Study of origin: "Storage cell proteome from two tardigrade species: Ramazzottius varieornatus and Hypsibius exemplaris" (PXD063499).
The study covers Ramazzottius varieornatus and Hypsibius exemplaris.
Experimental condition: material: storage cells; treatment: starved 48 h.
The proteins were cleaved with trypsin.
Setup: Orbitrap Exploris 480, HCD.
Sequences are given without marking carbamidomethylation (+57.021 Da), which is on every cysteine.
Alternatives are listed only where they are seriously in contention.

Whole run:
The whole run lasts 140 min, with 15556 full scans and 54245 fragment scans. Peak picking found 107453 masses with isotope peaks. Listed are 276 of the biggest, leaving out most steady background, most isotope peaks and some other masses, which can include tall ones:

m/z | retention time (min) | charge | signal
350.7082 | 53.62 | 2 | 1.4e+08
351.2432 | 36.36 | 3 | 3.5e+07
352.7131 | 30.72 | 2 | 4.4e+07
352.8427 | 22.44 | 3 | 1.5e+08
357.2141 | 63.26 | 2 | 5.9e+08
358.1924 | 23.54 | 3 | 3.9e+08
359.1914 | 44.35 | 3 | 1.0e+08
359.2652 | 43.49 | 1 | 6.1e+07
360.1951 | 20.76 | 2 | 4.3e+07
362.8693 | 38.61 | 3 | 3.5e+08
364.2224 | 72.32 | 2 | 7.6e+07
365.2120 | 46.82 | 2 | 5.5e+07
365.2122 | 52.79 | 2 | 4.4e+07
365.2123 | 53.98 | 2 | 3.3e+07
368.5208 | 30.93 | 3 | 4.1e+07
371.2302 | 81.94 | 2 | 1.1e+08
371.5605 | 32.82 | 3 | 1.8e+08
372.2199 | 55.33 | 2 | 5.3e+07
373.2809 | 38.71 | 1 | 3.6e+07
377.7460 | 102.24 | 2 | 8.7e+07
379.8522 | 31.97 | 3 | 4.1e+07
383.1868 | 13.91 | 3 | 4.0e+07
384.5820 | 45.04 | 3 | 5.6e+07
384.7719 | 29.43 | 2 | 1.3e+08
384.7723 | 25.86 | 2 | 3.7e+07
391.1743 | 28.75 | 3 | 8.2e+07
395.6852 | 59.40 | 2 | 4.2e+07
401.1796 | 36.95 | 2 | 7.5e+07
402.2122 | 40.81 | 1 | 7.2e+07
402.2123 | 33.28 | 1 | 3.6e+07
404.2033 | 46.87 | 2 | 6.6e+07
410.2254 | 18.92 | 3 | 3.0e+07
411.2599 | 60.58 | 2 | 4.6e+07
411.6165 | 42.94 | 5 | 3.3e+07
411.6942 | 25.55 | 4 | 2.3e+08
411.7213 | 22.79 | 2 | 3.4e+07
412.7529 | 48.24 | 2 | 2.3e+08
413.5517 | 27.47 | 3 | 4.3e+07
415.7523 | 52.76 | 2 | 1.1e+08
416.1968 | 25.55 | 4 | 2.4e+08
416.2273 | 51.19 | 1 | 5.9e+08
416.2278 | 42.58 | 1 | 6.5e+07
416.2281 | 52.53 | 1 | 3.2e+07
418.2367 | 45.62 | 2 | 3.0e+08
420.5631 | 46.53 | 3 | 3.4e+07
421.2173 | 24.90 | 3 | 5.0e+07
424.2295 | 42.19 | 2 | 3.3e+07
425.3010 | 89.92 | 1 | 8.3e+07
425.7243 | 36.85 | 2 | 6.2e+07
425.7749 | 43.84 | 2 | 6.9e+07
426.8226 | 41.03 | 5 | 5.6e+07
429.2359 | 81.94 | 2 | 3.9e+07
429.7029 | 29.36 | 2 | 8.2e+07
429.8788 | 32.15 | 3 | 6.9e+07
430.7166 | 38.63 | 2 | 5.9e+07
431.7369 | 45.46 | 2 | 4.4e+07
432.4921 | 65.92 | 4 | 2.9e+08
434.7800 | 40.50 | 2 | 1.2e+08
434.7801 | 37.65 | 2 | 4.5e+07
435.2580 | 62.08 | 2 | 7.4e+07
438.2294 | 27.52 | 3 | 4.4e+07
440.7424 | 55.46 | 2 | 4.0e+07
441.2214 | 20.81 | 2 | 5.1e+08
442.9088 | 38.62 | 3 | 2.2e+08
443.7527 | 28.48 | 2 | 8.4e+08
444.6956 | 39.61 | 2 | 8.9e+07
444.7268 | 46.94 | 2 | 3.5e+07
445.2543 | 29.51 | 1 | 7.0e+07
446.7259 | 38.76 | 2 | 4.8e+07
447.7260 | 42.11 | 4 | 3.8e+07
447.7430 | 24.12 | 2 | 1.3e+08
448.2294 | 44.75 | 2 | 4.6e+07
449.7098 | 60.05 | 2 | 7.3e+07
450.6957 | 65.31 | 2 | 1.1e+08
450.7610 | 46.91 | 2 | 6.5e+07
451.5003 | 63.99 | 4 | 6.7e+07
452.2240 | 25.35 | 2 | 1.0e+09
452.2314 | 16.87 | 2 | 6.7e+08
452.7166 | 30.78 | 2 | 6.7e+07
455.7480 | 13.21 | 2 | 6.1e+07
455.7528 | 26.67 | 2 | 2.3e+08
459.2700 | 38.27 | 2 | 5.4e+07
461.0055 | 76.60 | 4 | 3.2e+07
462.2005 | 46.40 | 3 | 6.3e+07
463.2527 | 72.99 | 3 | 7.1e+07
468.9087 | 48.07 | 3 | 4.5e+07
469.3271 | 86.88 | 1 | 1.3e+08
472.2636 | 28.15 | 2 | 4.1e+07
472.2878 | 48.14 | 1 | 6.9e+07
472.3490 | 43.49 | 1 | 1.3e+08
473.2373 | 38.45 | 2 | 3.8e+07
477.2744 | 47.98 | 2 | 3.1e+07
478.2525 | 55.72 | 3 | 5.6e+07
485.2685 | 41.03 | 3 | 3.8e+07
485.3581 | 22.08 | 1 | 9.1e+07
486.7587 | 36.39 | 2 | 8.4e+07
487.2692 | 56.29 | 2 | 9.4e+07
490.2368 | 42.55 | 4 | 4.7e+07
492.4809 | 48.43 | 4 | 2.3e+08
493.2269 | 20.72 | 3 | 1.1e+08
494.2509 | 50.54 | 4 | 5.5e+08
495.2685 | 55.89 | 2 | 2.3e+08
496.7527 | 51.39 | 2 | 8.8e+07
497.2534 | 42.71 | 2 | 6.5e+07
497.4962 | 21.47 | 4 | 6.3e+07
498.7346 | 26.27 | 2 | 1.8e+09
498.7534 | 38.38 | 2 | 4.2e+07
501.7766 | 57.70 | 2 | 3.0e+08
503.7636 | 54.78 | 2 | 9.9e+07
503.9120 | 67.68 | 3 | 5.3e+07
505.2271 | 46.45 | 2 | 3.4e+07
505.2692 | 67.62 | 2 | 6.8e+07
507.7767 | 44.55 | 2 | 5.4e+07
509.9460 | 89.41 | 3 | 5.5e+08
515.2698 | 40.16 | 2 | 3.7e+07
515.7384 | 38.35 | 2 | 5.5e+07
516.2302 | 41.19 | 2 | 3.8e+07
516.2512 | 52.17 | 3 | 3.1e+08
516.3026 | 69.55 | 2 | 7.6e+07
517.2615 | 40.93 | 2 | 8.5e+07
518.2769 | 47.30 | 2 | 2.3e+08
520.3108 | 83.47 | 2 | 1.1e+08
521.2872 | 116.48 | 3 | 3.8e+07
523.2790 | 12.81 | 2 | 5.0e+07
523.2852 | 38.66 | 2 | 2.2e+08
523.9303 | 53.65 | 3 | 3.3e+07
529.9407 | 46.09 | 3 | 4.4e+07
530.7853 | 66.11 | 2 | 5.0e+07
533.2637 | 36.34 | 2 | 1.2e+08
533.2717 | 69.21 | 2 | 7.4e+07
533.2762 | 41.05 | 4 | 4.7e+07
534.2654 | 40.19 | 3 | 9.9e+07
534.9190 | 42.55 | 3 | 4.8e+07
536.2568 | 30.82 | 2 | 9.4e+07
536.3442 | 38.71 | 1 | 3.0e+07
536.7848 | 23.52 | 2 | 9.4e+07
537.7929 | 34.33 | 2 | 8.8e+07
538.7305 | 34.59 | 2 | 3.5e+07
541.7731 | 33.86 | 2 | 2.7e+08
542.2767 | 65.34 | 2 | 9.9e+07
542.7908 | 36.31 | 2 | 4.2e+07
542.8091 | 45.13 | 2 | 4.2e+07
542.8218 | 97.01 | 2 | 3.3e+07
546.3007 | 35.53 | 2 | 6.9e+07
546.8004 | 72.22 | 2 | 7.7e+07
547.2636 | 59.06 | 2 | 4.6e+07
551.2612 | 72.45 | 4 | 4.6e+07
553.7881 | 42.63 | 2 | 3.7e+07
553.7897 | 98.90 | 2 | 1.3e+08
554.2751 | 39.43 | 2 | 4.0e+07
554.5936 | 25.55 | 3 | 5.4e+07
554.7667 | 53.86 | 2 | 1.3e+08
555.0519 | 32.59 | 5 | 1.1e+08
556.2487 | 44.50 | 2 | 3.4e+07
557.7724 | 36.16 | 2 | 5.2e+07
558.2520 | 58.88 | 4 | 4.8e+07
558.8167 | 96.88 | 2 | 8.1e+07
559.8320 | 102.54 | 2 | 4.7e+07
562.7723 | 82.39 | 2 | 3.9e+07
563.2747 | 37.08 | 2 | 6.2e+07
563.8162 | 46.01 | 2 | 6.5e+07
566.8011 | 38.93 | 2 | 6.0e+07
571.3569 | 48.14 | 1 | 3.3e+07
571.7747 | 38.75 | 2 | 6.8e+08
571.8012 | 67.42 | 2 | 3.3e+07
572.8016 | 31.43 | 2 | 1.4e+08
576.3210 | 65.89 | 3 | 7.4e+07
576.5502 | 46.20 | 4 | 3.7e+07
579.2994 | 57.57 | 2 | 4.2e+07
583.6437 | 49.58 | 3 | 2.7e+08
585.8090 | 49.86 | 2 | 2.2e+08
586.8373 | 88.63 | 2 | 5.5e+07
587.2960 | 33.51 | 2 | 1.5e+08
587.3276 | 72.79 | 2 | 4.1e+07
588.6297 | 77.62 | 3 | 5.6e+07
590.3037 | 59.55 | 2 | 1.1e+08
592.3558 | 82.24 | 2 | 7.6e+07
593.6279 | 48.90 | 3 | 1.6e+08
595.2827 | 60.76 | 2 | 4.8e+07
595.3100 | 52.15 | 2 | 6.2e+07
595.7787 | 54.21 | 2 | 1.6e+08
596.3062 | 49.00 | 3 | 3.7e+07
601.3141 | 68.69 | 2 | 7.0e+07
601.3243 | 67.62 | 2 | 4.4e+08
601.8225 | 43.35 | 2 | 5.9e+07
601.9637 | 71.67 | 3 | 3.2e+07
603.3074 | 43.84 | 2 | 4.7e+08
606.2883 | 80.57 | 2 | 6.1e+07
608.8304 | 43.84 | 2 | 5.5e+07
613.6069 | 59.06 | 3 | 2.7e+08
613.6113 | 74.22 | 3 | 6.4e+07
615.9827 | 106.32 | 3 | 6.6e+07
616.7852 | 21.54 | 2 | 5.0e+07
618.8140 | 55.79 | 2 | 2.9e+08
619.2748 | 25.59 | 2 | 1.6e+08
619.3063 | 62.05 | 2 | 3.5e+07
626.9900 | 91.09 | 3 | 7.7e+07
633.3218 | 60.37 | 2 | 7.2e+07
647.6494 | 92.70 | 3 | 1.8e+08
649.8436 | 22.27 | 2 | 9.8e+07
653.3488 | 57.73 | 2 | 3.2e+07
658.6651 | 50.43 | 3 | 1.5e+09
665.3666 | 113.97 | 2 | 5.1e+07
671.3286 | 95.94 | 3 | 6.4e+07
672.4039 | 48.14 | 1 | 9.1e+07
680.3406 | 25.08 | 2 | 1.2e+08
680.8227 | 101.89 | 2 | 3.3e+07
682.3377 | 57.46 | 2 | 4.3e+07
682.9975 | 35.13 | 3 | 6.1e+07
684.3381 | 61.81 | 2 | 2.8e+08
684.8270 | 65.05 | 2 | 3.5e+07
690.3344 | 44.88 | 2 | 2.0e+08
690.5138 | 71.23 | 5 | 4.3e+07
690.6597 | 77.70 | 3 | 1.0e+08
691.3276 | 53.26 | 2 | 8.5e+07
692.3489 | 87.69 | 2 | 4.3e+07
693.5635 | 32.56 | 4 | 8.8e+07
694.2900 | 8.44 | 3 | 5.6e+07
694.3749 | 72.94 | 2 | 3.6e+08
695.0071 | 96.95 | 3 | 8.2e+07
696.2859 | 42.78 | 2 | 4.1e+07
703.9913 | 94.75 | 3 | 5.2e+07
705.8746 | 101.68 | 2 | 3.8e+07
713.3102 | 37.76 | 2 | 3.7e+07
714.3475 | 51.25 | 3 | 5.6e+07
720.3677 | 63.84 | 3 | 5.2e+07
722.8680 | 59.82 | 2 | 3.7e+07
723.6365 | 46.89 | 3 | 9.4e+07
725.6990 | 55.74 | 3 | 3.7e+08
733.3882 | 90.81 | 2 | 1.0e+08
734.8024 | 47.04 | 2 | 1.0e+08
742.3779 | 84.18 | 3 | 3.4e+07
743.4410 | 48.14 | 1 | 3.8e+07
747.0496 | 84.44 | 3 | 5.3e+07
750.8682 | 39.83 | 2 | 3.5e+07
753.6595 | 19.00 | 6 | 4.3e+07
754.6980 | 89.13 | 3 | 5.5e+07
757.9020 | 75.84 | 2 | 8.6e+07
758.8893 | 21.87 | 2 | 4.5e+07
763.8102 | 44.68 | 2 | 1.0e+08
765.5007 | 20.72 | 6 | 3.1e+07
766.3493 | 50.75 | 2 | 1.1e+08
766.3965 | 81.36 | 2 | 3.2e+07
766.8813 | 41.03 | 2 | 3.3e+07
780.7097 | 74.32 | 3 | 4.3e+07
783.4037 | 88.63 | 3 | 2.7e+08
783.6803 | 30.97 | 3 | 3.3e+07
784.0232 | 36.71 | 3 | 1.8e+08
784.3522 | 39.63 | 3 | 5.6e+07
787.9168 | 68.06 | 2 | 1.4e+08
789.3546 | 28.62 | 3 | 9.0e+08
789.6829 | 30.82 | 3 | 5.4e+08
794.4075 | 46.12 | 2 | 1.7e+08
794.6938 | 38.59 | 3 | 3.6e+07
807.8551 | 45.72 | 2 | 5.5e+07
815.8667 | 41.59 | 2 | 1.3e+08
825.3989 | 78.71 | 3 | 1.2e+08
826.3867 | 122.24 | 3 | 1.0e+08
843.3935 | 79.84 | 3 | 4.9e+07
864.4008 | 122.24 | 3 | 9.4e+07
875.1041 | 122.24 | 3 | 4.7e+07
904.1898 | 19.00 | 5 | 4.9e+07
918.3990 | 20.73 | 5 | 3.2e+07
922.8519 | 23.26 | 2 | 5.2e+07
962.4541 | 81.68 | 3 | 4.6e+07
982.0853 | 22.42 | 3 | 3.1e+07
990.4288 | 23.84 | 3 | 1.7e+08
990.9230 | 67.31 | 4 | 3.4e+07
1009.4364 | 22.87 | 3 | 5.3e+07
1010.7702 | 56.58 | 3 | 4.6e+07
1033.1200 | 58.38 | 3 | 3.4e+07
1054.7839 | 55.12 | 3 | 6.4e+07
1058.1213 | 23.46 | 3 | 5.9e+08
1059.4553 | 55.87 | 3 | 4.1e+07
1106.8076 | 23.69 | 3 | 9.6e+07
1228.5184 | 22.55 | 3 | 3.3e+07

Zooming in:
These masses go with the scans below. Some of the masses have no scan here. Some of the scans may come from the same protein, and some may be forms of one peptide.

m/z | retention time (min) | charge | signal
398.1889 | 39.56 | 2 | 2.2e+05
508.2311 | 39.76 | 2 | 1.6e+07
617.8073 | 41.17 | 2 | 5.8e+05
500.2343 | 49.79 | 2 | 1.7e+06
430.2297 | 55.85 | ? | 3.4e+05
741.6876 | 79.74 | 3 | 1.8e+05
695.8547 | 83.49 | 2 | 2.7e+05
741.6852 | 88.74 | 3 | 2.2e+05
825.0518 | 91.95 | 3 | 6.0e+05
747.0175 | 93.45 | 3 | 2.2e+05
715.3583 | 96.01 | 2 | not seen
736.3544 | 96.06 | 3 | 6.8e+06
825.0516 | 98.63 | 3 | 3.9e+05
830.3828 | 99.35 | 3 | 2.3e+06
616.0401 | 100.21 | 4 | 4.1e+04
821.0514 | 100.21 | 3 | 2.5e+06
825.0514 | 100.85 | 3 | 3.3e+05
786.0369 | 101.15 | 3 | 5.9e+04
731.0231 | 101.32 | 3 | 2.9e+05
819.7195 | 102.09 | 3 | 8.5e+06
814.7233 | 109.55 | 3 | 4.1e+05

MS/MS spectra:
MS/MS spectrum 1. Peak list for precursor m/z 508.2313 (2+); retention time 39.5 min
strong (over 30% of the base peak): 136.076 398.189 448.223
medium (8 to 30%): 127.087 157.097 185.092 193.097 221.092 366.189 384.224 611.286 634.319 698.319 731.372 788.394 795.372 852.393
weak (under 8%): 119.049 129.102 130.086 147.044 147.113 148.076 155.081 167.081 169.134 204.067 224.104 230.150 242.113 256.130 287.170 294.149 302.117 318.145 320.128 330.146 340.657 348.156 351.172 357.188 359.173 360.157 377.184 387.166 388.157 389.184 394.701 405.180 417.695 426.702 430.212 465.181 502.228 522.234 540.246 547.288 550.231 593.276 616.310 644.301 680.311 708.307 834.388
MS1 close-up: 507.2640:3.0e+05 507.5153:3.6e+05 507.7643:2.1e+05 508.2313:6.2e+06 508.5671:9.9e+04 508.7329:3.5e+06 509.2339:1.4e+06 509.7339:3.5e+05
Plausible peptides:
  YGPSYPGM[Oxidation]K, almost certain
Interpreted peaks: [(127.087, "internal GP-CO"), (129.102, "y1-H2O"), (130.086, "y1-NH3"), (136.076, "imm. Y"), (147.113, "y1"), (155.081, "internal GP"), (157.097, "internal PS-CO"), (167.081, "internal PS-H2O"), (185.092, "internal PS"), (193.097, "a2"), (221.092, "b2"), (224.104, "internal GPS-H2O"), (230.150, "y2-CH4SO"), (242.113, "internal GPS"), (287.170, "y3-CH4SO"), (294.149, "y2"), (302.117, "internal PGM[Oxidation]"), (318.145, "b3"), (330.146, "internal PSY-H2O"), (340.657, "y6-H2O^2+"), (348.156, "internal PSY"), (351.172, "y3"), (366.189, "y7-CH4SO^2+"), (377.184, "a4"), (384.224, "y4-CH4SO"), (387.166, "b4-H2O"), (389.184, "y7-H2O^2+"), (394.701, "y8-CH4SO^2+"), (398.189, "y7^2+"), (405.180, "b4"), (417.695, "y8-H2O^2+"), (426.702, "y8^2+"), (430.212, "y4-H2O"), (448.223, "y4"), (465.181, "internal YPGM[Oxidation]"), (502.228, "internal PSYPG"), (547.288, "y5-CH4SO"), (550.231, "b5-H2O"), (611.286, "y5"), (634.319, "y6-CH4SO"), (680.311, "y6-H2O"), (698.319, "y6"), (731.372, "y7-CH4SO"), (788.394, "y8-CH4SO"), (795.372, "y7"), (834.388, "y8-H2O"), (852.393, "y8")]

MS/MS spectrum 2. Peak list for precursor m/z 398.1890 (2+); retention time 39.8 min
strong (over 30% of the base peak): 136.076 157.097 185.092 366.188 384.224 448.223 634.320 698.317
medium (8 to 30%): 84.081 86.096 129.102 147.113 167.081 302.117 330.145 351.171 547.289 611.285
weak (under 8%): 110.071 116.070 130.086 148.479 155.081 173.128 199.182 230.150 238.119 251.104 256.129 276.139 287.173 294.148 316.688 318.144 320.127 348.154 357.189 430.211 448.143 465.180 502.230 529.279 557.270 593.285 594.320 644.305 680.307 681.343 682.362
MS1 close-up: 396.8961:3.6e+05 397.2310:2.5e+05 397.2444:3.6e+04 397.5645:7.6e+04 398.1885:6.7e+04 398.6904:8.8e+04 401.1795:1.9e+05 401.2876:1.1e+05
Against scan 1, the neutral mass is about 220.08 Da lighter. Recurring here: scan 1's y1, y2, y3, y4, y5 and y6. Shifted by that mass: scan 1's b4 to 185.092 (b2 here).
Plausible peptides:
  PSYPGM[Oxidation]K, almost certain
Interpreted peaks: [(84.081, "imm. K-NH3"), (129.102, "y1-H2O"), (130.086, "y1-NH3"), (136.076, "imm. Y"), (147.113, "y1"), (155.081, "internal PG"), (157.097, "a2"), (167.081, "b2-H2O"), (185.092, "b2"), (230.150, "y2-CH4SO"), (251.104, "internal SY"), (276.139, "y2-H2O"), (287.173, "y3-CH4SO"), (294.148, "y2"), (302.117, "internal PGM[Oxidation]"), (318.144, "internal YPG"), (330.145, "b3-H2O"), (348.154, "b3"), (351.171, "y3"), (366.188, "precursor-CH4SO^2+"), (384.224, "y4-CH4SO"), (430.211, "y4-H2O"), (448.223, "y4"), (465.180, "internal YPGM[Oxidation]"), (502.230, "b5"), (547.289, "y5-CH4SO"), (611.285, "y5"), (634.320, "y6-CH4SO"), (680.307, "y6-H2O"), (698.317, "y6")]

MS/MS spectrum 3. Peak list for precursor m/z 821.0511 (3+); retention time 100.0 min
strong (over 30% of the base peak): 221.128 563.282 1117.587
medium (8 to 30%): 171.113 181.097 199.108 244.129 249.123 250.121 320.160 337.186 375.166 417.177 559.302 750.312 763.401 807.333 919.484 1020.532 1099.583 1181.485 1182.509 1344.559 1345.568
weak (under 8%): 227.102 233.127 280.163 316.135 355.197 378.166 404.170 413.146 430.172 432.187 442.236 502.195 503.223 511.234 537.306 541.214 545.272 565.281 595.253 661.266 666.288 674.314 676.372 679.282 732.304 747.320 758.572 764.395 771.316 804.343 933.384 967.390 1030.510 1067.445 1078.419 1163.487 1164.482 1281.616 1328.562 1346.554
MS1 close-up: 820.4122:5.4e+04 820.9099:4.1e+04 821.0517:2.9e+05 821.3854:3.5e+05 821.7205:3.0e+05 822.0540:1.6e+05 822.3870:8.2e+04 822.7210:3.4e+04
Plausible peptides:
  TFEGPM[Oxidation]AGPYNYPTVGSIPEW[Trp->Kynurenin]K, highly likely
Interpreted peaks: [(171.113, "internal PT-CO"), (181.097, "internal PT-H2O"), (199.108, "internal PT"), (221.128, "a2"), (227.102, "internal PE"), (244.129, "internal VGS"), (249.123, "b2"), (316.135, "internal PM[Oxidation]A"), (320.160, "y2-NH3"), (337.186, "y2"), (355.197, "internal PTVG"), (375.166, "internal PYN"), (378.166, "b3"), (417.177, "b4-H2O"), (432.187, "internal GPYN"), (545.272, "y4-H2O"), (559.302, "y10^2+"), (563.282, "y4"), (661.266, "b6-H2O"), (676.372, "y5"), (679.282, "b6"), (732.304, "b7-H2O"), (750.312, "b7"), (763.401, "y6"), (807.333, "b8"), (919.484, "y8"), (1020.532, "y9"), (1067.445, "b10"), (1099.583, "y10-H2O"), (1117.587, "y10"), (1163.487, "b11-H2O"), (1164.482, "b11-NH3"), (1181.485, "b11"), (1344.559, "b12"), (1345.568, "b12 13C")]

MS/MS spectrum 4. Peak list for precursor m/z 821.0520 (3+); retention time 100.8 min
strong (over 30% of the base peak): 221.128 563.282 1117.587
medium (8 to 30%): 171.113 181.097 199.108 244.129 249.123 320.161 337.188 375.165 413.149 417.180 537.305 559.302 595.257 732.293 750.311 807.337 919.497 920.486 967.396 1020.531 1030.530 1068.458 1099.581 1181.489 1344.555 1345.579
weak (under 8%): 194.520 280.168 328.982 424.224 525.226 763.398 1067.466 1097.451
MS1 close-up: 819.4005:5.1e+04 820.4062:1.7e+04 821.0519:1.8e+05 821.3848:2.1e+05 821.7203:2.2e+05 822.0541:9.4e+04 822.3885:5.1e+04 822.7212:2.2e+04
Same precursor as scan 3. Shared peaks include that scan's b12, y2, y4, y6, y8, y9, y10 and y10^2+.
Plausible peptides:
  TFEGPM[Oxidation]AGPYNYPTVGSIPEW[Trp->Kynurenin]K, highly likely
Interpreted peaks: [(171.113, "internal PT-CO"), (181.097, "internal PT-H2O"), (199.108, "internal PT"), (221.128, "a2"), (244.129, "internal VGS"), (249.123, "b2"), (320.161, "y2-NH3"), (337.188, "y2"), (375.165, "internal PYN"), (417.180, "b4-H2O"), (559.302, "y10^2+"), (563.282, "y4"), (732.293, "b7-H2O"), (750.311, "b7"), (763.398, "y6"), (807.337, "b8"), (919.497, "y8"), (1020.531, "y9"), (1067.466, "b10"), (1099.581, "y10-H2O"), (1117.587, "y10"), (1181.489, "b11"), (1344.555, "b12")]

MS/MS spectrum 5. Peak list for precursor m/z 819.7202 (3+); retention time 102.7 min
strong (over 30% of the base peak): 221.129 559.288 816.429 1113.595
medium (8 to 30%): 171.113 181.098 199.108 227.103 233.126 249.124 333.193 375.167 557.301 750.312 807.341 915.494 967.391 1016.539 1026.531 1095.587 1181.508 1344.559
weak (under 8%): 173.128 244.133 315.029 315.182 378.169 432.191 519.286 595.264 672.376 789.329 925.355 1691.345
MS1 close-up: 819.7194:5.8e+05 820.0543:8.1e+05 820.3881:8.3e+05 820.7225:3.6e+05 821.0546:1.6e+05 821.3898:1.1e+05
Compared with scan 3, the neutral mass is about 3.99 Da lighter. Shared peaks include that scan's b2, b3, b7, b8 and b12. Shifted by that mass: that scan's y2 to 333.193, y4 to 559.288, y5 to 672.376, y8 to 915.494, y9 to 1016.539.
Plausible peptides:
  TFEGPM[Oxidation]AGPYNYPTVGSIPEWK, almost certain
Interpreted peaks: [(171.113, "internal PT-CO"), (181.098, "internal PT-H2O"), (199.108, "internal PT"), (221.129, "a2"), (227.103, "internal PE"), (249.124, "b2"), (315.182, "y2-H2O"), (333.193, "y2"), (375.167, "internal PYN"), (378.169, "b3"), (432.191, "internal GPYN"), (557.301, "y10^2+"), (559.288, "y4"), (672.376, "y5"), (750.312, "b7"), (789.329, "b8-H2O"), (807.341, "b8"), (816.429, "y7"), (915.494, "y8"), (1016.539, "y9"), (1095.587, "y10-H2O"), (1113.595, "y10"), (1344.559, "b12")]

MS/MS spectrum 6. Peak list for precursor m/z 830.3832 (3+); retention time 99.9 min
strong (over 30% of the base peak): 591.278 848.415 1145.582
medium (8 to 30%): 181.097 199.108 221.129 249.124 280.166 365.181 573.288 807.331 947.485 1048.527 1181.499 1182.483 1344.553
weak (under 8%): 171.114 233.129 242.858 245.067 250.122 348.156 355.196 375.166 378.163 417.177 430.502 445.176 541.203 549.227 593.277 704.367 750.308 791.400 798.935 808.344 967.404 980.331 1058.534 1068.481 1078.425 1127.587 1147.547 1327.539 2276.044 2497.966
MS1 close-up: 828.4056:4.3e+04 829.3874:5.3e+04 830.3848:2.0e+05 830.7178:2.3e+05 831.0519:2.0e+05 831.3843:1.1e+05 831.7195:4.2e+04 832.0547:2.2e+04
Against scan 5, the neutral mass is about 31.99 Da heavier. Shared peaks include scan 5's b2, b3, b7, b8 and b12. Shifted by that mass: that scan's y2 to 365.181, y4 to 591.278, y5 to 704.367, y7 to 848.415, y8 to 947.485.
Plausible peptides:
  TFEGPM[Oxidation]AGPYNYPTVGSIPEW[Dioxidation]K, highly likely
Interpreted peaks: [(171.114, "internal PT-CO"), (181.097, "internal PT-H2O"), (199.108, "internal PT"), (221.129, "a2"), (249.124, "b2"), (348.156, "y2-NH3"), (355.196, "internal PTVG"), (365.181, "y2"), (375.166, "internal PYN"), (378.163, "b3"), (417.177, "b4-H2O"), (573.288, "y10^2+"), (591.278, "y4"), (704.367, "y5"), (750.308, "b7"), (791.400, "y6"), (807.331, "b8"), (848.415, "y7"), (947.485, "y8"), (1048.527, "y9"), (1127.587, "y10-H2O"), (1145.582, "y10"), (1181.499, "b11"), (1327.539, "b12-NH3"), (1344.553, "b12")]

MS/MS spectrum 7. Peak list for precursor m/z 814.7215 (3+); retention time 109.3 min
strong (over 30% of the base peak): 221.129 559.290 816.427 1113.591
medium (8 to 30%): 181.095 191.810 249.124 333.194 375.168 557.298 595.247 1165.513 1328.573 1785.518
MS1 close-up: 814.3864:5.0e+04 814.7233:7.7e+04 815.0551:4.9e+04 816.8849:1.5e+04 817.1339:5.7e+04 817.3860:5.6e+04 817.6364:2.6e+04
Plausible peptides:
  TFEGPMAGPYNYPTVGSIPEWK selected as M+1, highly likely
Interpreted peaks: [(221.129, "a2"), (249.124, "b2"), (333.194, "y2"), (375.168, "internal PYN"), (557.298, "y10^2+"), (559.290, "y4"), (816.427, "y7"), (1113.591, "y10"), (1165.513, "b11"), (1328.573, "b12")]

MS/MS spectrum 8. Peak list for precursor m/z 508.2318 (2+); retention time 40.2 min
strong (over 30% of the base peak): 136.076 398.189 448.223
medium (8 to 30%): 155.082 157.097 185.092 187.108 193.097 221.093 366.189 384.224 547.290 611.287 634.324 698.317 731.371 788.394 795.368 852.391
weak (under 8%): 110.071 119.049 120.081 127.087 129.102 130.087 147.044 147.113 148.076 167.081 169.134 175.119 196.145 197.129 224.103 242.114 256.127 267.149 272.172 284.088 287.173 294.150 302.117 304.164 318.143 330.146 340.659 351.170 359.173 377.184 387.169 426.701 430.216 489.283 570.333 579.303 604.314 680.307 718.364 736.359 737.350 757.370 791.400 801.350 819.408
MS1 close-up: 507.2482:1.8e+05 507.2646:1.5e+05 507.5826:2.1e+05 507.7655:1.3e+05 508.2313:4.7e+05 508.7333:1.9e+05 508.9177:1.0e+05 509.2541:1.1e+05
Same precursor as scan 1. Shared peaks include scan 1's y3, y4, y5, y6, y7, y7^2+, y8 and y8^2+.
Plausible peptides:
  YGPSYPGM[Oxidation]K, almost certain
Interpreted peaks: [(127.087, "internal GP-CO"), (129.102, "y1-H2O"), (130.087, "y1-NH3"), (136.076, "imm. Y"), (147.113, "y1"), (155.082, "internal GP"), (157.097, "internal PS-CO"), (167.081, "internal PS-H2O"), (185.092, "internal PS"), (193.097, "a2"), (221.093, "b2"), (224.103, "internal GPS-H2O"), (242.114, "internal GPS"), (287.173, "y3-CH4SO"), (294.150, "y2"), (302.117, "internal PGM[Oxidation]"), (318.143, "b3"), (340.659, "y6-H2O^2+"), (351.170, "y3"), (366.189, "y7-CH4SO^2+"), (384.224, "y4-CH4SO"), (387.169, "b4-H2O"), (398.189, "y7^2+"), (426.701, "y8^2+"), (448.223, "y4"), (547.290, "y5-CH4SO"), (611.287, "y5"), (634.324, "y6-CH4SO"), (680.307, "y6-H2O"), (698.317, "y6"), (731.371, "y7-CH4SO"), (788.394, "y8-CH4SO"), (795.368, "y7"), (852.391, "y8")]

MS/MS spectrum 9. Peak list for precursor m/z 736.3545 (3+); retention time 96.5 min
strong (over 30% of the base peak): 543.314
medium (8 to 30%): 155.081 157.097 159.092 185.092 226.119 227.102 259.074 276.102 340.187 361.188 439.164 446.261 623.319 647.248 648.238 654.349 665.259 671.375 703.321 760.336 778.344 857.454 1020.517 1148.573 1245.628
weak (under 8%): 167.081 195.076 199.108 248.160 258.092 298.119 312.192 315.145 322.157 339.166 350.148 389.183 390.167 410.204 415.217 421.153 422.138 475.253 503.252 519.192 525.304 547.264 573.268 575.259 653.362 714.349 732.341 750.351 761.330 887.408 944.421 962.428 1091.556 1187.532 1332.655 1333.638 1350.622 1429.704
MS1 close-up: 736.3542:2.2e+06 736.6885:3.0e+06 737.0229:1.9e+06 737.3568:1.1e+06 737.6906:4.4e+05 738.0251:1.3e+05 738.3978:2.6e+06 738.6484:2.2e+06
Plausible peptides:
  QM[Oxidation]YPEIPSPGAYWQPPTTK, almost certain
Interpreted peaks: [(155.081, "internal PG"), (157.097, "internal PS-CO"), (159.092, "imm. W"), (167.081, "internal PS-H2O"), (185.092, "internal PS"), (199.108, "internal PT"), (226.119, "internal QP"), (227.102, "internal PE"), (248.160, "y2"), (258.092, "b2-H2O"), (259.074, "b2-NH3"), (276.102, "b2"), (315.145, "internal WQ"), (322.157, "internal YW-CO"), (339.166, "internal PSPG"), (340.187, "internal PEI"), (350.148, "internal YW"), (389.183, "internal PGAY"), (390.167, "internal YPE"), (410.204, "internal PSPGA"), (421.153, "b3-H2O"), (422.138, "b3-NH3"), (439.164, "b3"), (446.261, "y4"), (503.252, "internal YPEI"), (519.192, "b4-NH3"), (525.304, "y5-H2O"), (543.314, "y5"), (573.268, "internal PSPGAY"), (575.259, "internal YWQP"), (623.319, "y11^2+"), (647.248, "b5-H2O"), (648.238, "b5-NH3"), (653.362, "y6-H2O"), (654.349, "y6-NH3"), (665.259, "b5"), (671.375, "y6"), (703.321, "internal PGAYWQ"), (714.349, "b6-CH4SO"), (750.351, "a6"), (760.336, "b6-H2O"), (778.344, "b6"), (857.454, "y7"), (944.421, "b8-H2O"), (962.428, "b8"), (1020.517, "y8"), (1091.556, "y9"), (1148.573, "y10"), (1187.532, "b11"), (1245.628, "y11"), (1332.655, "y12"), (1429.704, "y13")]

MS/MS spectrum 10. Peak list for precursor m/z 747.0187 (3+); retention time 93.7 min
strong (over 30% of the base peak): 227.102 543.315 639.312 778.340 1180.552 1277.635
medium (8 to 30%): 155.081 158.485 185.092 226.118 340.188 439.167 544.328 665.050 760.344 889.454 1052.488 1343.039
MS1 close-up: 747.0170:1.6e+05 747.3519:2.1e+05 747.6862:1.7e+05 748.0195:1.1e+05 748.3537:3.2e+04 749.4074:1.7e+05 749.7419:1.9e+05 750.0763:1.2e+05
Plausible peptides:
  QM[Oxidation]YPEIPSPGAYW[Dioxidation]QPPTTK, about even
Interpreted peaks: [(155.081, "internal PG"), (185.092, "internal PS"), (226.118, "internal QP"), (227.102, "internal PE"), (340.188, "internal PEI"), (439.167, "b3"), (543.315, "y5"), (639.312, "y11^2+"), (760.344, "b6-H2O"), (778.340, "b6"), (889.454, "y7"), (1052.488, "y8"), (1180.552, "y10"), (1277.635, "y11")]

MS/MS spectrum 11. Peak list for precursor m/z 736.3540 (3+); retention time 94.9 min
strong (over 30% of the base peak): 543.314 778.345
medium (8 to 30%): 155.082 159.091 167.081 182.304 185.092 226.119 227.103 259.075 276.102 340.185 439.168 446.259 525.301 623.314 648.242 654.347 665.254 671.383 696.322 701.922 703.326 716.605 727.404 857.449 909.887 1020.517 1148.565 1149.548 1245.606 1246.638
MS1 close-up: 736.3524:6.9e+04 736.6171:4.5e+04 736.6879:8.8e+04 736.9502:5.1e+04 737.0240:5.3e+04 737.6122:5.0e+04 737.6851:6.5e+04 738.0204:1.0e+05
Same precursor as scan 9, but 2 min earlier. The peaks in common include that scan's y4, y5, y6, y7, y8, y10, y11 and y11^2+.
Plausible peptides:
  QM[Oxidation]YPEIPSPGAYWQPPTTK, almost certain
Interpreted peaks: [(155.082, "internal PG"), (159.091, "imm. W"), (167.081, "internal PS-H2O"), (185.092, "internal PS"), (226.119, "internal QP"), (227.103, "internal PE"), (259.075, "b2-NH3"), (276.102, "b2"), (340.185, "internal PEI"), (439.168, "b3"), (446.259, "y4"), (525.301, "y5-H2O"), (543.314, "y5"), (623.314, "y11^2+"), (648.242, "b5-NH3"), (654.347, "y6-NH3"), (665.254, "b5"), (671.383, "y6"), (778.345, "b6"), (857.449, "y7"), (1020.517, "y8"), (1148.565, "y10"), (1245.606, "y11")]

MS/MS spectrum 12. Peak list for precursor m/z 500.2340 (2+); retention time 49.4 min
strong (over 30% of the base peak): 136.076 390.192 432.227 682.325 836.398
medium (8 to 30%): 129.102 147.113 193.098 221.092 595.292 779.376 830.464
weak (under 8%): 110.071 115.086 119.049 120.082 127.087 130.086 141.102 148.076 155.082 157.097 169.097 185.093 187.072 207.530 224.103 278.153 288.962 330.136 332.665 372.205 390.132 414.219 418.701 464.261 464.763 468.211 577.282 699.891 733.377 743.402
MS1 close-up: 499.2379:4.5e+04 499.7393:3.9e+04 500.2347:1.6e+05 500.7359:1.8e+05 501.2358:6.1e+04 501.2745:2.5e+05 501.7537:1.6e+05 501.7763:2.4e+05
Against scan 1, the neutral mass is about 15.99 Da lighter. Shared peaks include scan 1's b2 and y1. Shifted by that mass: scan 1's y2 to 278.153, y4 to 432.227, y5 to 595.292, y6 to 682.325, y7 to 779.376.
Plausible peptides:
  YGPSYPGMK, almost certain
Interpreted peaks: [(127.087, "internal GP-CO"), (129.102, "y1-H2O"), (130.086, "y1-NH3"), (136.076, "imm. Y"), (147.113, "y1"), (155.082, "internal GP"), (157.097, "internal PS-CO"), (185.093, "internal PS"), (193.098, "a2"), (221.092, "b2"), (278.153, "y2"), (390.192, "y7^2+"), (414.219, "y4-H2O"), (418.701, "y8^2+"), (432.227, "y4"), (595.292, "y5"), (682.325, "y6"), (779.376, "y7"), (836.398, "y8")]

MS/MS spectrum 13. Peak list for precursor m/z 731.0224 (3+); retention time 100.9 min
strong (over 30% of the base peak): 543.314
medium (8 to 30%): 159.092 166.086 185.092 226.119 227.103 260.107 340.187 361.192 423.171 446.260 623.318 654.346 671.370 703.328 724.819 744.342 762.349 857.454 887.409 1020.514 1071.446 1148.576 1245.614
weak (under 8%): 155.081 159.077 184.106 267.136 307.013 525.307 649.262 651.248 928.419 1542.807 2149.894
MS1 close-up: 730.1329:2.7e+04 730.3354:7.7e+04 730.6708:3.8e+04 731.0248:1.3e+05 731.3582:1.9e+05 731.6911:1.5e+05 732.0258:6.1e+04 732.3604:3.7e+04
Relative to scan 11, the neutral mass is about 15.99 Da lighter. Shared peaks include scan 11's y4, y5, y6, y7, y8, y10, y11 and y11^2+. Moved by the same mass: that scan's b2 to 260.107, b3 to 423.171, b5 to 649.262, b6 to 762.349.
Plausible peptides:
  QMYPEIPSPGAYWQPPTTK, almost certain
Interpreted peaks: [(155.081, "internal PG"), (159.092, "imm. W"), (185.092, "internal PS"), (226.119, "internal QP"), (227.103, "internal PE"), (260.107, "b2"), (340.187, "internal PEI"), (423.171, "b3"), (446.260, "y4"), (525.307, "y5-H2O"), (543.314, "y5"), (623.318, "y11^2+"), (649.262, "b5"), (654.346, "y6-NH3"), (671.370, "y6"), (744.342, "b6-H2O"), (762.349, "b6"), (857.454, "y7"), (928.419, "b8-H2O"), (1020.514, "y8"), (1148.576, "y10"), (1245.614, "y11"), (1542.807, "y14")]

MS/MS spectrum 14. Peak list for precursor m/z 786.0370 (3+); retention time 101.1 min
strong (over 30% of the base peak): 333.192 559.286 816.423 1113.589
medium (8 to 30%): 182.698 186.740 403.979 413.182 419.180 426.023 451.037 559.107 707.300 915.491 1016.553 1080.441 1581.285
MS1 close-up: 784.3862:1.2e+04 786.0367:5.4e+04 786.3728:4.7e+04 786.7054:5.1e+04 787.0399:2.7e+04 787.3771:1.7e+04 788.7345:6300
Compared with scan 5, the neutral mass is about 101.05 Da lighter. Shared peaks include scan 5's y2, y4, y7, y8 and y10.
Plausible peptides:
  FEGPM[Oxidation]AGPYNYPTVGSIPEWK, highly likely
Interpreted peaks: [(333.192, "y2"), (413.182, "b4-H2O"), (559.286, "y4"), (816.423, "y7"), (915.491, "y8"), (1080.441, "b10"), (1113.589, "y10")]

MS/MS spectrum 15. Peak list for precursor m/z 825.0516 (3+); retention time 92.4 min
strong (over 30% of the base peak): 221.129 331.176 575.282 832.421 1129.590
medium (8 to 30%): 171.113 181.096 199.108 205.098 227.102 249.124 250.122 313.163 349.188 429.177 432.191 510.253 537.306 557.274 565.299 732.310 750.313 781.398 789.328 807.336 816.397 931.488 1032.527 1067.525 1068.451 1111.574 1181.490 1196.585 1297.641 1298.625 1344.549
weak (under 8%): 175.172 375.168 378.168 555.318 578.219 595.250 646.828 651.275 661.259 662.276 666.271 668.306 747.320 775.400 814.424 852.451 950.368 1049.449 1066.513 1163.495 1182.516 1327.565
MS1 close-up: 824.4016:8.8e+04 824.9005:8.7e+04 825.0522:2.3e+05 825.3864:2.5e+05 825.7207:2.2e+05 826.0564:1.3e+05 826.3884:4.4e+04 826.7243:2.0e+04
Compared with scan 5, the neutral mass is about 15.99 Da heavier. The peaks in common include that scan's b2, b3, b7, b8 and b12. Shifted by that mass: that scan's y2 to 349.188, y4 to 575.282, y7 to 832.421, y8 to 931.488, y9 to 1032.527.
Plausible peptides:
  TFEGPM[Oxidation]AGPYNYPTVGSIPEW[Oxidation]K, more likely than not
Interpreted peaks: [(171.113, "internal PT-CO"), (181.096, "internal PT-H2O"), (199.108, "internal PT"), (221.129, "a2"), (227.102, "internal PE"), (249.124, "b2"), (331.176, "y2-H2O"), (349.188, "y2"), (375.168, "internal PYN"), (378.168, "b3"), (429.177, "internal PEW[Oxidation]"), (432.191, "internal GPYN"), (557.274, "y4-H2O"), (565.299, "y10^2+"), (575.282, "y4"), (646.828, "y11^2+"), (661.259, "b6-H2O"), (732.310, "b7-H2O"), (750.313, "b7"), (775.400, "y6"), (789.328, "b8-H2O"), (807.336, "b8"), (832.421, "y7"), (931.488, "y8"), (1032.527, "y9"), (1049.449, "b10-H2O"), (1111.574, "y10-H2O"), (1129.590, "y10"), (1181.490, "b11"), (1344.549, "b12")]

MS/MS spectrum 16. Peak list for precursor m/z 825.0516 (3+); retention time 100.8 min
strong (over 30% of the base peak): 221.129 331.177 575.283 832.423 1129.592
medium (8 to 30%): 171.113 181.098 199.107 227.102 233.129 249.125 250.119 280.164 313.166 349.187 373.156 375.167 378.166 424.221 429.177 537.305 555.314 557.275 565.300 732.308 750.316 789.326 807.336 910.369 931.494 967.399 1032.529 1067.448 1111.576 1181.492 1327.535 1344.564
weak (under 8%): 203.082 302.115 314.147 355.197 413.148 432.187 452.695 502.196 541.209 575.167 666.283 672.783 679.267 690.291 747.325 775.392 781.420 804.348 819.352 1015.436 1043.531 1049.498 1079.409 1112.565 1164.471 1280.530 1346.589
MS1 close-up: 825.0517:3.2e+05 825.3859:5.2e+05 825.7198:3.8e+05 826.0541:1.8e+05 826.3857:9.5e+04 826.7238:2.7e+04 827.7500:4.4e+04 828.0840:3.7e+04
Compared with scan 5, this peptide measures about 15.99 Da heavier. The peaks in common include that scan's b2, b3, b7, b8 and b12. Shifted by that mass: that scan's y2 to 349.187, y4 to 575.283, y7 to 832.423, y8 to 931.494, y9 to 1032.529.
Plausible peptides:
  TFEGPM[Oxidation]AGPYNYPTVGSIPEW[Oxidation]K, more likely than not
Interpreted peaks: [(171.113, "internal PT-CO"), (181.098, "internal PT-H2O"), (199.107, "internal PT"), (221.129, "a2"), (227.102, "internal PE"), (249.125, "b2"), (302.115, "internal GPM[Oxidation]"), (331.177, "y2-H2O"), (349.187, "y2"), (355.197, "internal PTVG"), (373.156, "internal GPM[Oxidation]A"), (375.167, "internal PYN"), (378.166, "b3"), (429.177, "internal PEW[Oxidation]"), (432.187, "internal GPYN"), (555.314, "internal PTVGSI"), (557.275, "y4-H2O"), (565.300, "y10^2+"), (575.283, "y4"), (679.267, "b6"), (732.308, "b7-H2O"), (750.316, "b7"), (775.392, "y6"), (789.326, "b8-H2O"), (807.336, "b8"), (832.423, "y7"), (931.494, "y8"), (1032.529, "y9"), (1067.448, "b10"), (1111.576, "y10-H2O"), (1112.565, "y10-NH3"), (1129.592, "y10"), (1164.471, "b11-NH3"), (1181.492, "b11"), (1327.535, "b12-NH3"), (1344.564, "b12")]

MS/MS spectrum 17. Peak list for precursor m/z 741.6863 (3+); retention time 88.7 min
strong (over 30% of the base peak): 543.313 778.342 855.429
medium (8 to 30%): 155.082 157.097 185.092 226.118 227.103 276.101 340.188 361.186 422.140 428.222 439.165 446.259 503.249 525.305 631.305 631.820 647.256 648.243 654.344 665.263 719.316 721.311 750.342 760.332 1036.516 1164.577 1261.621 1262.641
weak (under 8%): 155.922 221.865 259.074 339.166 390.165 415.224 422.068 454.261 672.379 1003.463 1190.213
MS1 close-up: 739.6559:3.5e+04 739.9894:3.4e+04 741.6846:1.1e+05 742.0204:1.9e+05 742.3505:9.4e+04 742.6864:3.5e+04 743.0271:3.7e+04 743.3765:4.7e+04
Relative to scan 9, this peptide measures about 16.00 Da heavier. The peaks in common include that scan's b2, b3, b5, b6, y4 and y5. Moved by the same mass, divided by the ion's charge: scan 9's y8 to 1036.516, y10 to 1164.577, y11 to 1261.621, y11^2+ to 631.305.
Plausible peptides:
  QM[Oxidation]YPEIPSPGAYW[Oxidation]QPPTTK, more likely than not
Interpreted peaks: [(155.082, "internal PG"), (157.097, "internal PS-CO"), (185.092, "internal PS"), (226.118, "internal QP"), (227.103, "internal PE"), (259.074, "b2-NH3"), (276.101, "b2"), (339.166, "internal PSPG"), (340.188, "internal PEI"), (390.165, "internal YPE"), (422.140, "b3-NH3"), (428.222, "y7-H2O^2+"), (439.165, "b3"), (446.259, "y4"), (503.249, "internal YPEI"), (525.305, "y5-H2O"), (543.313, "y5"), (631.305, "y11^2+"), (647.256, "b5-H2O"), (648.243, "b5-NH3"), (654.344, "y6-NH3"), (665.263, "b5"), (719.316, "internal PGAYW[Oxidation]Q"), (760.332, "b6-H2O"), (778.342, "b6"), (855.429, "y7-H2O"), (1036.516, "y8"), (1164.577, "y10"), (1261.621, "y11")]

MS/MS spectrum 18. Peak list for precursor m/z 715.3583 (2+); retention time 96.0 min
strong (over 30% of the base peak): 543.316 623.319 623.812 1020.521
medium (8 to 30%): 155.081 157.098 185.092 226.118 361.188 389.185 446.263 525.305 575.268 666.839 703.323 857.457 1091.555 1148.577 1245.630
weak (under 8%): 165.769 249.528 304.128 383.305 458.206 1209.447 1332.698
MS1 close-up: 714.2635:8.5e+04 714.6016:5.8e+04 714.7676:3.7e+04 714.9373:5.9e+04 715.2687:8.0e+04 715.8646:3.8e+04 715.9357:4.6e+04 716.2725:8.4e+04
Compared with scan 13, the neutral mass is about 761.34 Da lighter. Shared peaks include scan 13's y4, y5, y7, y8, y10, y11 and y11^2+.
Plausible peptides:
  PSPGAYWQPPTTK, almost certain
Interpreted peaks: [(155.081, "internal PG"), (157.098, "a2"), (185.092, "b2"), (226.118, "internal QP"), (389.185, "internal PGAY"), (446.263, "y4"), (525.305, "y5-H2O"), (543.316, "y5"), (623.319, "y11^2+"), (666.839, "y12^2+"), (703.323, "internal PGAYWQ"), (857.457, "y7"), (1020.521, "y8"), (1091.555, "y9"), (1148.577, "y10"), (1245.630, "y11")]

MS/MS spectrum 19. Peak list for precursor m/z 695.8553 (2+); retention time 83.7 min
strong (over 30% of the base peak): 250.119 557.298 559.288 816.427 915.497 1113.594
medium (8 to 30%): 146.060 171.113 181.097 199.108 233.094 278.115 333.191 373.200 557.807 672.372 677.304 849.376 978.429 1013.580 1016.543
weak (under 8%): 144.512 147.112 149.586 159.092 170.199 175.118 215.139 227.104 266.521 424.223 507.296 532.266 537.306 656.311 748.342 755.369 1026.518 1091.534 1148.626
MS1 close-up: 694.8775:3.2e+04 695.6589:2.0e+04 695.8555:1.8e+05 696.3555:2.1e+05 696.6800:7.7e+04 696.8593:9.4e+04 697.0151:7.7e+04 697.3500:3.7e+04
Relative to scan 14, this peptide measures about 965.39 Da lighter. Recurring here: that scan's y2, y4, y7, y8 and y10.
Plausible peptides:
  NYPTVGSIPEWK, almost certain
Interpreted peaks: [(147.112, "y1"), (159.092, "imm. W"), (171.113, "internal PT-CO"), (181.097, "internal PT-H2O"), (199.108, "internal PT"), (227.104, "internal PE"), (250.119, "a2"), (278.115, "b2"), (333.191, "y2"), (557.298, "y10^2+"), (559.288, "y4"), (672.372, "y5"), (816.427, "y7"), (915.497, "y8"), (1016.543, "y9"), (1113.594, "y10")]

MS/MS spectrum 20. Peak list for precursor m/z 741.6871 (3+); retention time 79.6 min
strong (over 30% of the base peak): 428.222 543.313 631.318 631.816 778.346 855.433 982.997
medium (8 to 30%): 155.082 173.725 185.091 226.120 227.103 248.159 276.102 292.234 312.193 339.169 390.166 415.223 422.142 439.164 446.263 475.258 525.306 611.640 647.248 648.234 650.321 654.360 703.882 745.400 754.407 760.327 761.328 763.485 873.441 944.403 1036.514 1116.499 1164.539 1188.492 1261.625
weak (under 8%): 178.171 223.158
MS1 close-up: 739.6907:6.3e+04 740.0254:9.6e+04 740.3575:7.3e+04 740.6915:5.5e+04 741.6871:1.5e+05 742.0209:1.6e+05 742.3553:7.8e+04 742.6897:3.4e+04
Against scan 9, this peptide measures about 16.00 Da heavier. The peaks in common include scan 9's b2, b3, b6, y2, y4 and y5. Moved by the same mass, divided by the ion's charge: scan 9's y7 to 873.441, y8 to 1036.514, y11 to 1261.625, y11^2+ to 631.318.
Plausible peptides:
  QM[Oxidation]YPEIPSPGAYW[Oxidation]QPPTTK, more likely than not
Interpreted peaks: [(155.082, "internal PG"), (185.091, "internal PS"), (226.120, "internal QP"), (227.103, "internal PE"), (248.159, "y2"), (276.102, "b2"), (339.169, "internal PSPG"), (390.166, "internal YPE"), (422.142, "b3-NH3"), (428.222, "y7-H2O^2+"), (439.164, "b3"), (446.263, "y4"), (525.306, "y5-H2O"), (543.313, "y5"), (631.318, "y11^2+"), (631.816, "y11^2+ 13C"), (647.248, "b5-H2O"), (648.234, "b5-NH3"), (760.327, "b6-H2O"), (761.328, "b6-NH3"), (778.346, "b6"), (855.433, "y7-H2O"), (873.441, "y7"), (944.403, "b8-H2O"), (1036.514, "y8"), (1116.499, "b10"), (1261.625, "y11")]

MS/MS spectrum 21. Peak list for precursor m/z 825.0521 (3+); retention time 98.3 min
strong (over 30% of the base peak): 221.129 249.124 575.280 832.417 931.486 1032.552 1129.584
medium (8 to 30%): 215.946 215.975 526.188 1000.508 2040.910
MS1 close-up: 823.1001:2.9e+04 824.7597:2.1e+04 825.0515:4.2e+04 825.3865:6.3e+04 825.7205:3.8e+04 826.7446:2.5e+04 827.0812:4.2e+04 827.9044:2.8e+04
Plausible peptides:
  TFEGPM[Oxidation]AGPYNYPTVGSIPEW[Oxidation]K, less likely
Interpreted peaks: [(221.129, "a2"), (249.124, "b2"), (575.280, "y4"), (832.417, "y7"), (931.486, "y8"), (1129.584, "y10")]

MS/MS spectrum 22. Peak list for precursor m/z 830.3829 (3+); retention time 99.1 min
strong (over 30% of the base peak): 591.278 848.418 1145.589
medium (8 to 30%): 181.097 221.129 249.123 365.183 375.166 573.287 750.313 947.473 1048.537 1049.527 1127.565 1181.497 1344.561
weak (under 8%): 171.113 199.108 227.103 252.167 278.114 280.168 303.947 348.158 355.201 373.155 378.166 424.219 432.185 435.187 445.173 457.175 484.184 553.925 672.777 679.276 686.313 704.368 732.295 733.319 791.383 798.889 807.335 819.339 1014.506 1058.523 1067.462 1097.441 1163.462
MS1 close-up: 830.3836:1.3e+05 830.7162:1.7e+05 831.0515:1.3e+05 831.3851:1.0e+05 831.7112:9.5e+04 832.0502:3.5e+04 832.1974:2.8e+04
Same precursor as scan 6. Recurring here: scan 6's y4, y5, y6, y7, y8, y9, y10 and y10^2+.
Plausible peptides:
  TFEGPM[Oxidation]AGPYNYPTVGSIPEW[Dioxidation]K, highly likely
Interpreted peaks: [(171.113, "internal PT-CO"), (181.097, "internal PT-H2O"), (199.108, "internal PT"), (221.129, "a2"), (227.103, "internal PE"), (249.123, "b2"), (278.114, "internal YN"), (348.158, "y2-NH3"), (355.201, "internal PTVG"), (365.183, "y2"), (373.155, "internal GPM[Oxidation]A"), (375.166, "internal PYN"), (378.166, "b3"), (432.185, "internal GPYN"), (435.187, "b4"), (445.173, "internal PEW[Dioxidation]"), (573.287, "y10^2+"), (591.278, "y4"), (679.276, "b6"), (686.313, "b7-CH4SO"), (704.368, "y5"), (732.295, "b7-H2O"), (750.313, "b7"), (791.383, "y6"), (807.335, "b8"), (848.418, "y7"), (947.473, "y8"), (1048.537, "y9"), (1067.462, "b10"), (1127.565, "y10-H2O"), (1145.589, "y10"), (1181.497, "b11"), (1344.561, "b12")]

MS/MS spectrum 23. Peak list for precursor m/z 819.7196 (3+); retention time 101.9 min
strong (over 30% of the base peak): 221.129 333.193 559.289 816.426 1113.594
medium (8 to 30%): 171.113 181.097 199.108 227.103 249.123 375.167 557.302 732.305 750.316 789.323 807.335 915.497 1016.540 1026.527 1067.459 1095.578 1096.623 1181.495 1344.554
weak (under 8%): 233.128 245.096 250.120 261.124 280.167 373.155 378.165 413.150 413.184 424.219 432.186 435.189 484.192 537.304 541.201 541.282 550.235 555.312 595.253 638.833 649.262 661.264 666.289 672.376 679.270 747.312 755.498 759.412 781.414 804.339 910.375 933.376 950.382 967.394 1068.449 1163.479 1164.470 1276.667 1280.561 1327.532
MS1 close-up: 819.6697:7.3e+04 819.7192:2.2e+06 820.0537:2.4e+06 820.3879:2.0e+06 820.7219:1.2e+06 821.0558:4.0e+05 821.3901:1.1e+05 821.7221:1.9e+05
Same precursor as scan 5. The peaks in common include that scan's y2, y4, y5, y7, y8, y9, y10 and y10^2+.
Plausible peptides:
  TFEGPM[Oxidation]AGPYNYPTVGSIPEWK, almost certain
Interpreted peaks: [(171.113, "internal PT-CO"), (181.097, "internal PT-H2O"), (199.108, "internal PT"), (221.129, "a2"), (227.103, "internal PE"), (233.128, "internal PY-CO"), (245.096, "internal PM[Oxidation]"), (249.123, "b2"), (261.124, "internal PY"), (333.193, "y2"), (373.155, "internal GPM[Oxidation]A"), (375.167, "internal PYN"), (378.165, "b3"), (413.184, "internal PEW"), (432.186, "internal GPYN"), (435.189, "b4"), (541.282, "y4-H2O"), (555.312, "internal PTVGSI"), (557.302, "y10^2+"), (559.289, "y4"), (638.833, "y11^2+"), (661.264, "b6-H2O"), (672.376, "y5"), (679.270, "b6"), (732.305, "b7-H2O"), (750.316, "b7"), (759.412, "y6"), (789.323, "b8-H2O"), (807.335, "b8"), (816.426, "y7"), (915.497, "y8"), (1016.540, "y9"), (1067.459, "b10"), (1095.578, "y10-H2O"), (1113.594, "y10"), (1163.479, "b11-H2O"), (1164.470, "b11-NH3"), (1181.495, "b11"), (1276.667, "y11"), (1280.561, "b12-CH4SO"), (1327.532, "b12-NH3"), (1344.554, "b12")]

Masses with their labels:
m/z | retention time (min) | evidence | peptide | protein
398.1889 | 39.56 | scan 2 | PSYPGM[Oxidation]K | Uncharacterized protein (A0A1D1VWA5)
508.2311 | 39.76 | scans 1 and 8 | YGPSYPGM[Oxidation]K | Uncharacterized protein (A0A1D1VWA5)
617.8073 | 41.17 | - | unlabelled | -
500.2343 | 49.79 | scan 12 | YGPSYPGMK | Uncharacterized protein (A0A1D1VWA5)
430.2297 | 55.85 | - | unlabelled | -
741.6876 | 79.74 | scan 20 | QM[Oxidation]YPEIPSPGAYW[Oxidation]QPPTTK (uncertain) | Uncharacterized protein (A0A1D1VWA5), if the peptide is right
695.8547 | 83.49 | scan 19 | NYPTVGSIPEWK | Uncharacterized protein (A0A1D1VWA5)
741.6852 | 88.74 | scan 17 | QM[Oxidation]YPEIPSPGAYW[Oxidation]QPPTTK (uncertain) | Uncharacterized protein (A0A1D1VWA5), if the peptide is right
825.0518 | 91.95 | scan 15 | TFEGPM[Oxidation]AGPYNYPTVGSIPEW[Oxidation]K (uncertain) | Uncharacterized protein (A0A1D1VWA5), if the peptide is right
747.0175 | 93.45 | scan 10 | QM[Oxidation]YPEIPSPGAYW[Dioxidation]QPPTTK (only a guess) | Uncharacterized protein (A0A1D1VWA5), if the peptide is right
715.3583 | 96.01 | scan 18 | PSPGAYWQPPTTK | Uncharacterized protein (A0A1D1VWA5)
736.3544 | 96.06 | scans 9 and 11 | QM[Oxidation]YPEIPSPGAYWQPPTTK | Uncharacterized protein (A0A1D1VWA5)
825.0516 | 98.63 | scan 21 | TFEGPM[Oxidation]AGPYNYPTVGSIPEW[Oxidation]K (only a guess) | Uncharacterized protein (A0A1D1VWA5), if the peptide is right
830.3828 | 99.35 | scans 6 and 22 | TFEGPM[Oxidation]AGPYNYPTVGSIPEW[Dioxidation]K | Uncharacterized protein (A0A1D1VWA5)
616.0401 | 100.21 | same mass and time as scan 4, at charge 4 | TFEGPM[Oxidation]AGPYNYPTVGSIPEW[Trp->Kynurenin]K | Uncharacterized protein (A0A1D1VWA5)
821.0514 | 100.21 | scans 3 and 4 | TFEGPM[Oxidation]AGPYNYPTVGSIPEW[Trp->Kynurenin]K | Uncharacterized protein (A0A1D1VWA5)
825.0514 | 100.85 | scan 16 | TFEGPM[Oxidation]AGPYNYPTVGSIPEW[Oxidation]K (uncertain) | Uncharacterized protein (A0A1D1VWA5), if the peptide is right
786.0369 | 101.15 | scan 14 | FEGPM[Oxidation]AGPYNYPTVGSIPEWK | Uncharacterized protein (A0A1D1VWA5)
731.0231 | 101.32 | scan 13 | QMYPEIPSPGAYWQPPTTK | Uncharacterized protein (A0A1D1VWA5)
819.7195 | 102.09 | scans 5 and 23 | TFEGPM[Oxidation]AGPYNYPTVGSIPEWK | Uncharacterized protein (A0A1D1VWA5)
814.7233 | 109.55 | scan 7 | TFEGPMAGPYNYPTVGSIPEWK selected as M+1 | Uncharacterized protein (A0A1D1VWA5)

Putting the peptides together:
- Scans 1, 2, 3, 4, 5, 6, 7, 8, 9, 11, 12, 13, 14, 18, 19, 22 and 23: 7 peptides of Uncharacterized protein (RvY_14811-1, A0A1D1VWA5). These scans cover residues 26-75 of its 351 residues. Scans 10, 15, 16, 17, 20 and 21 may belong here too.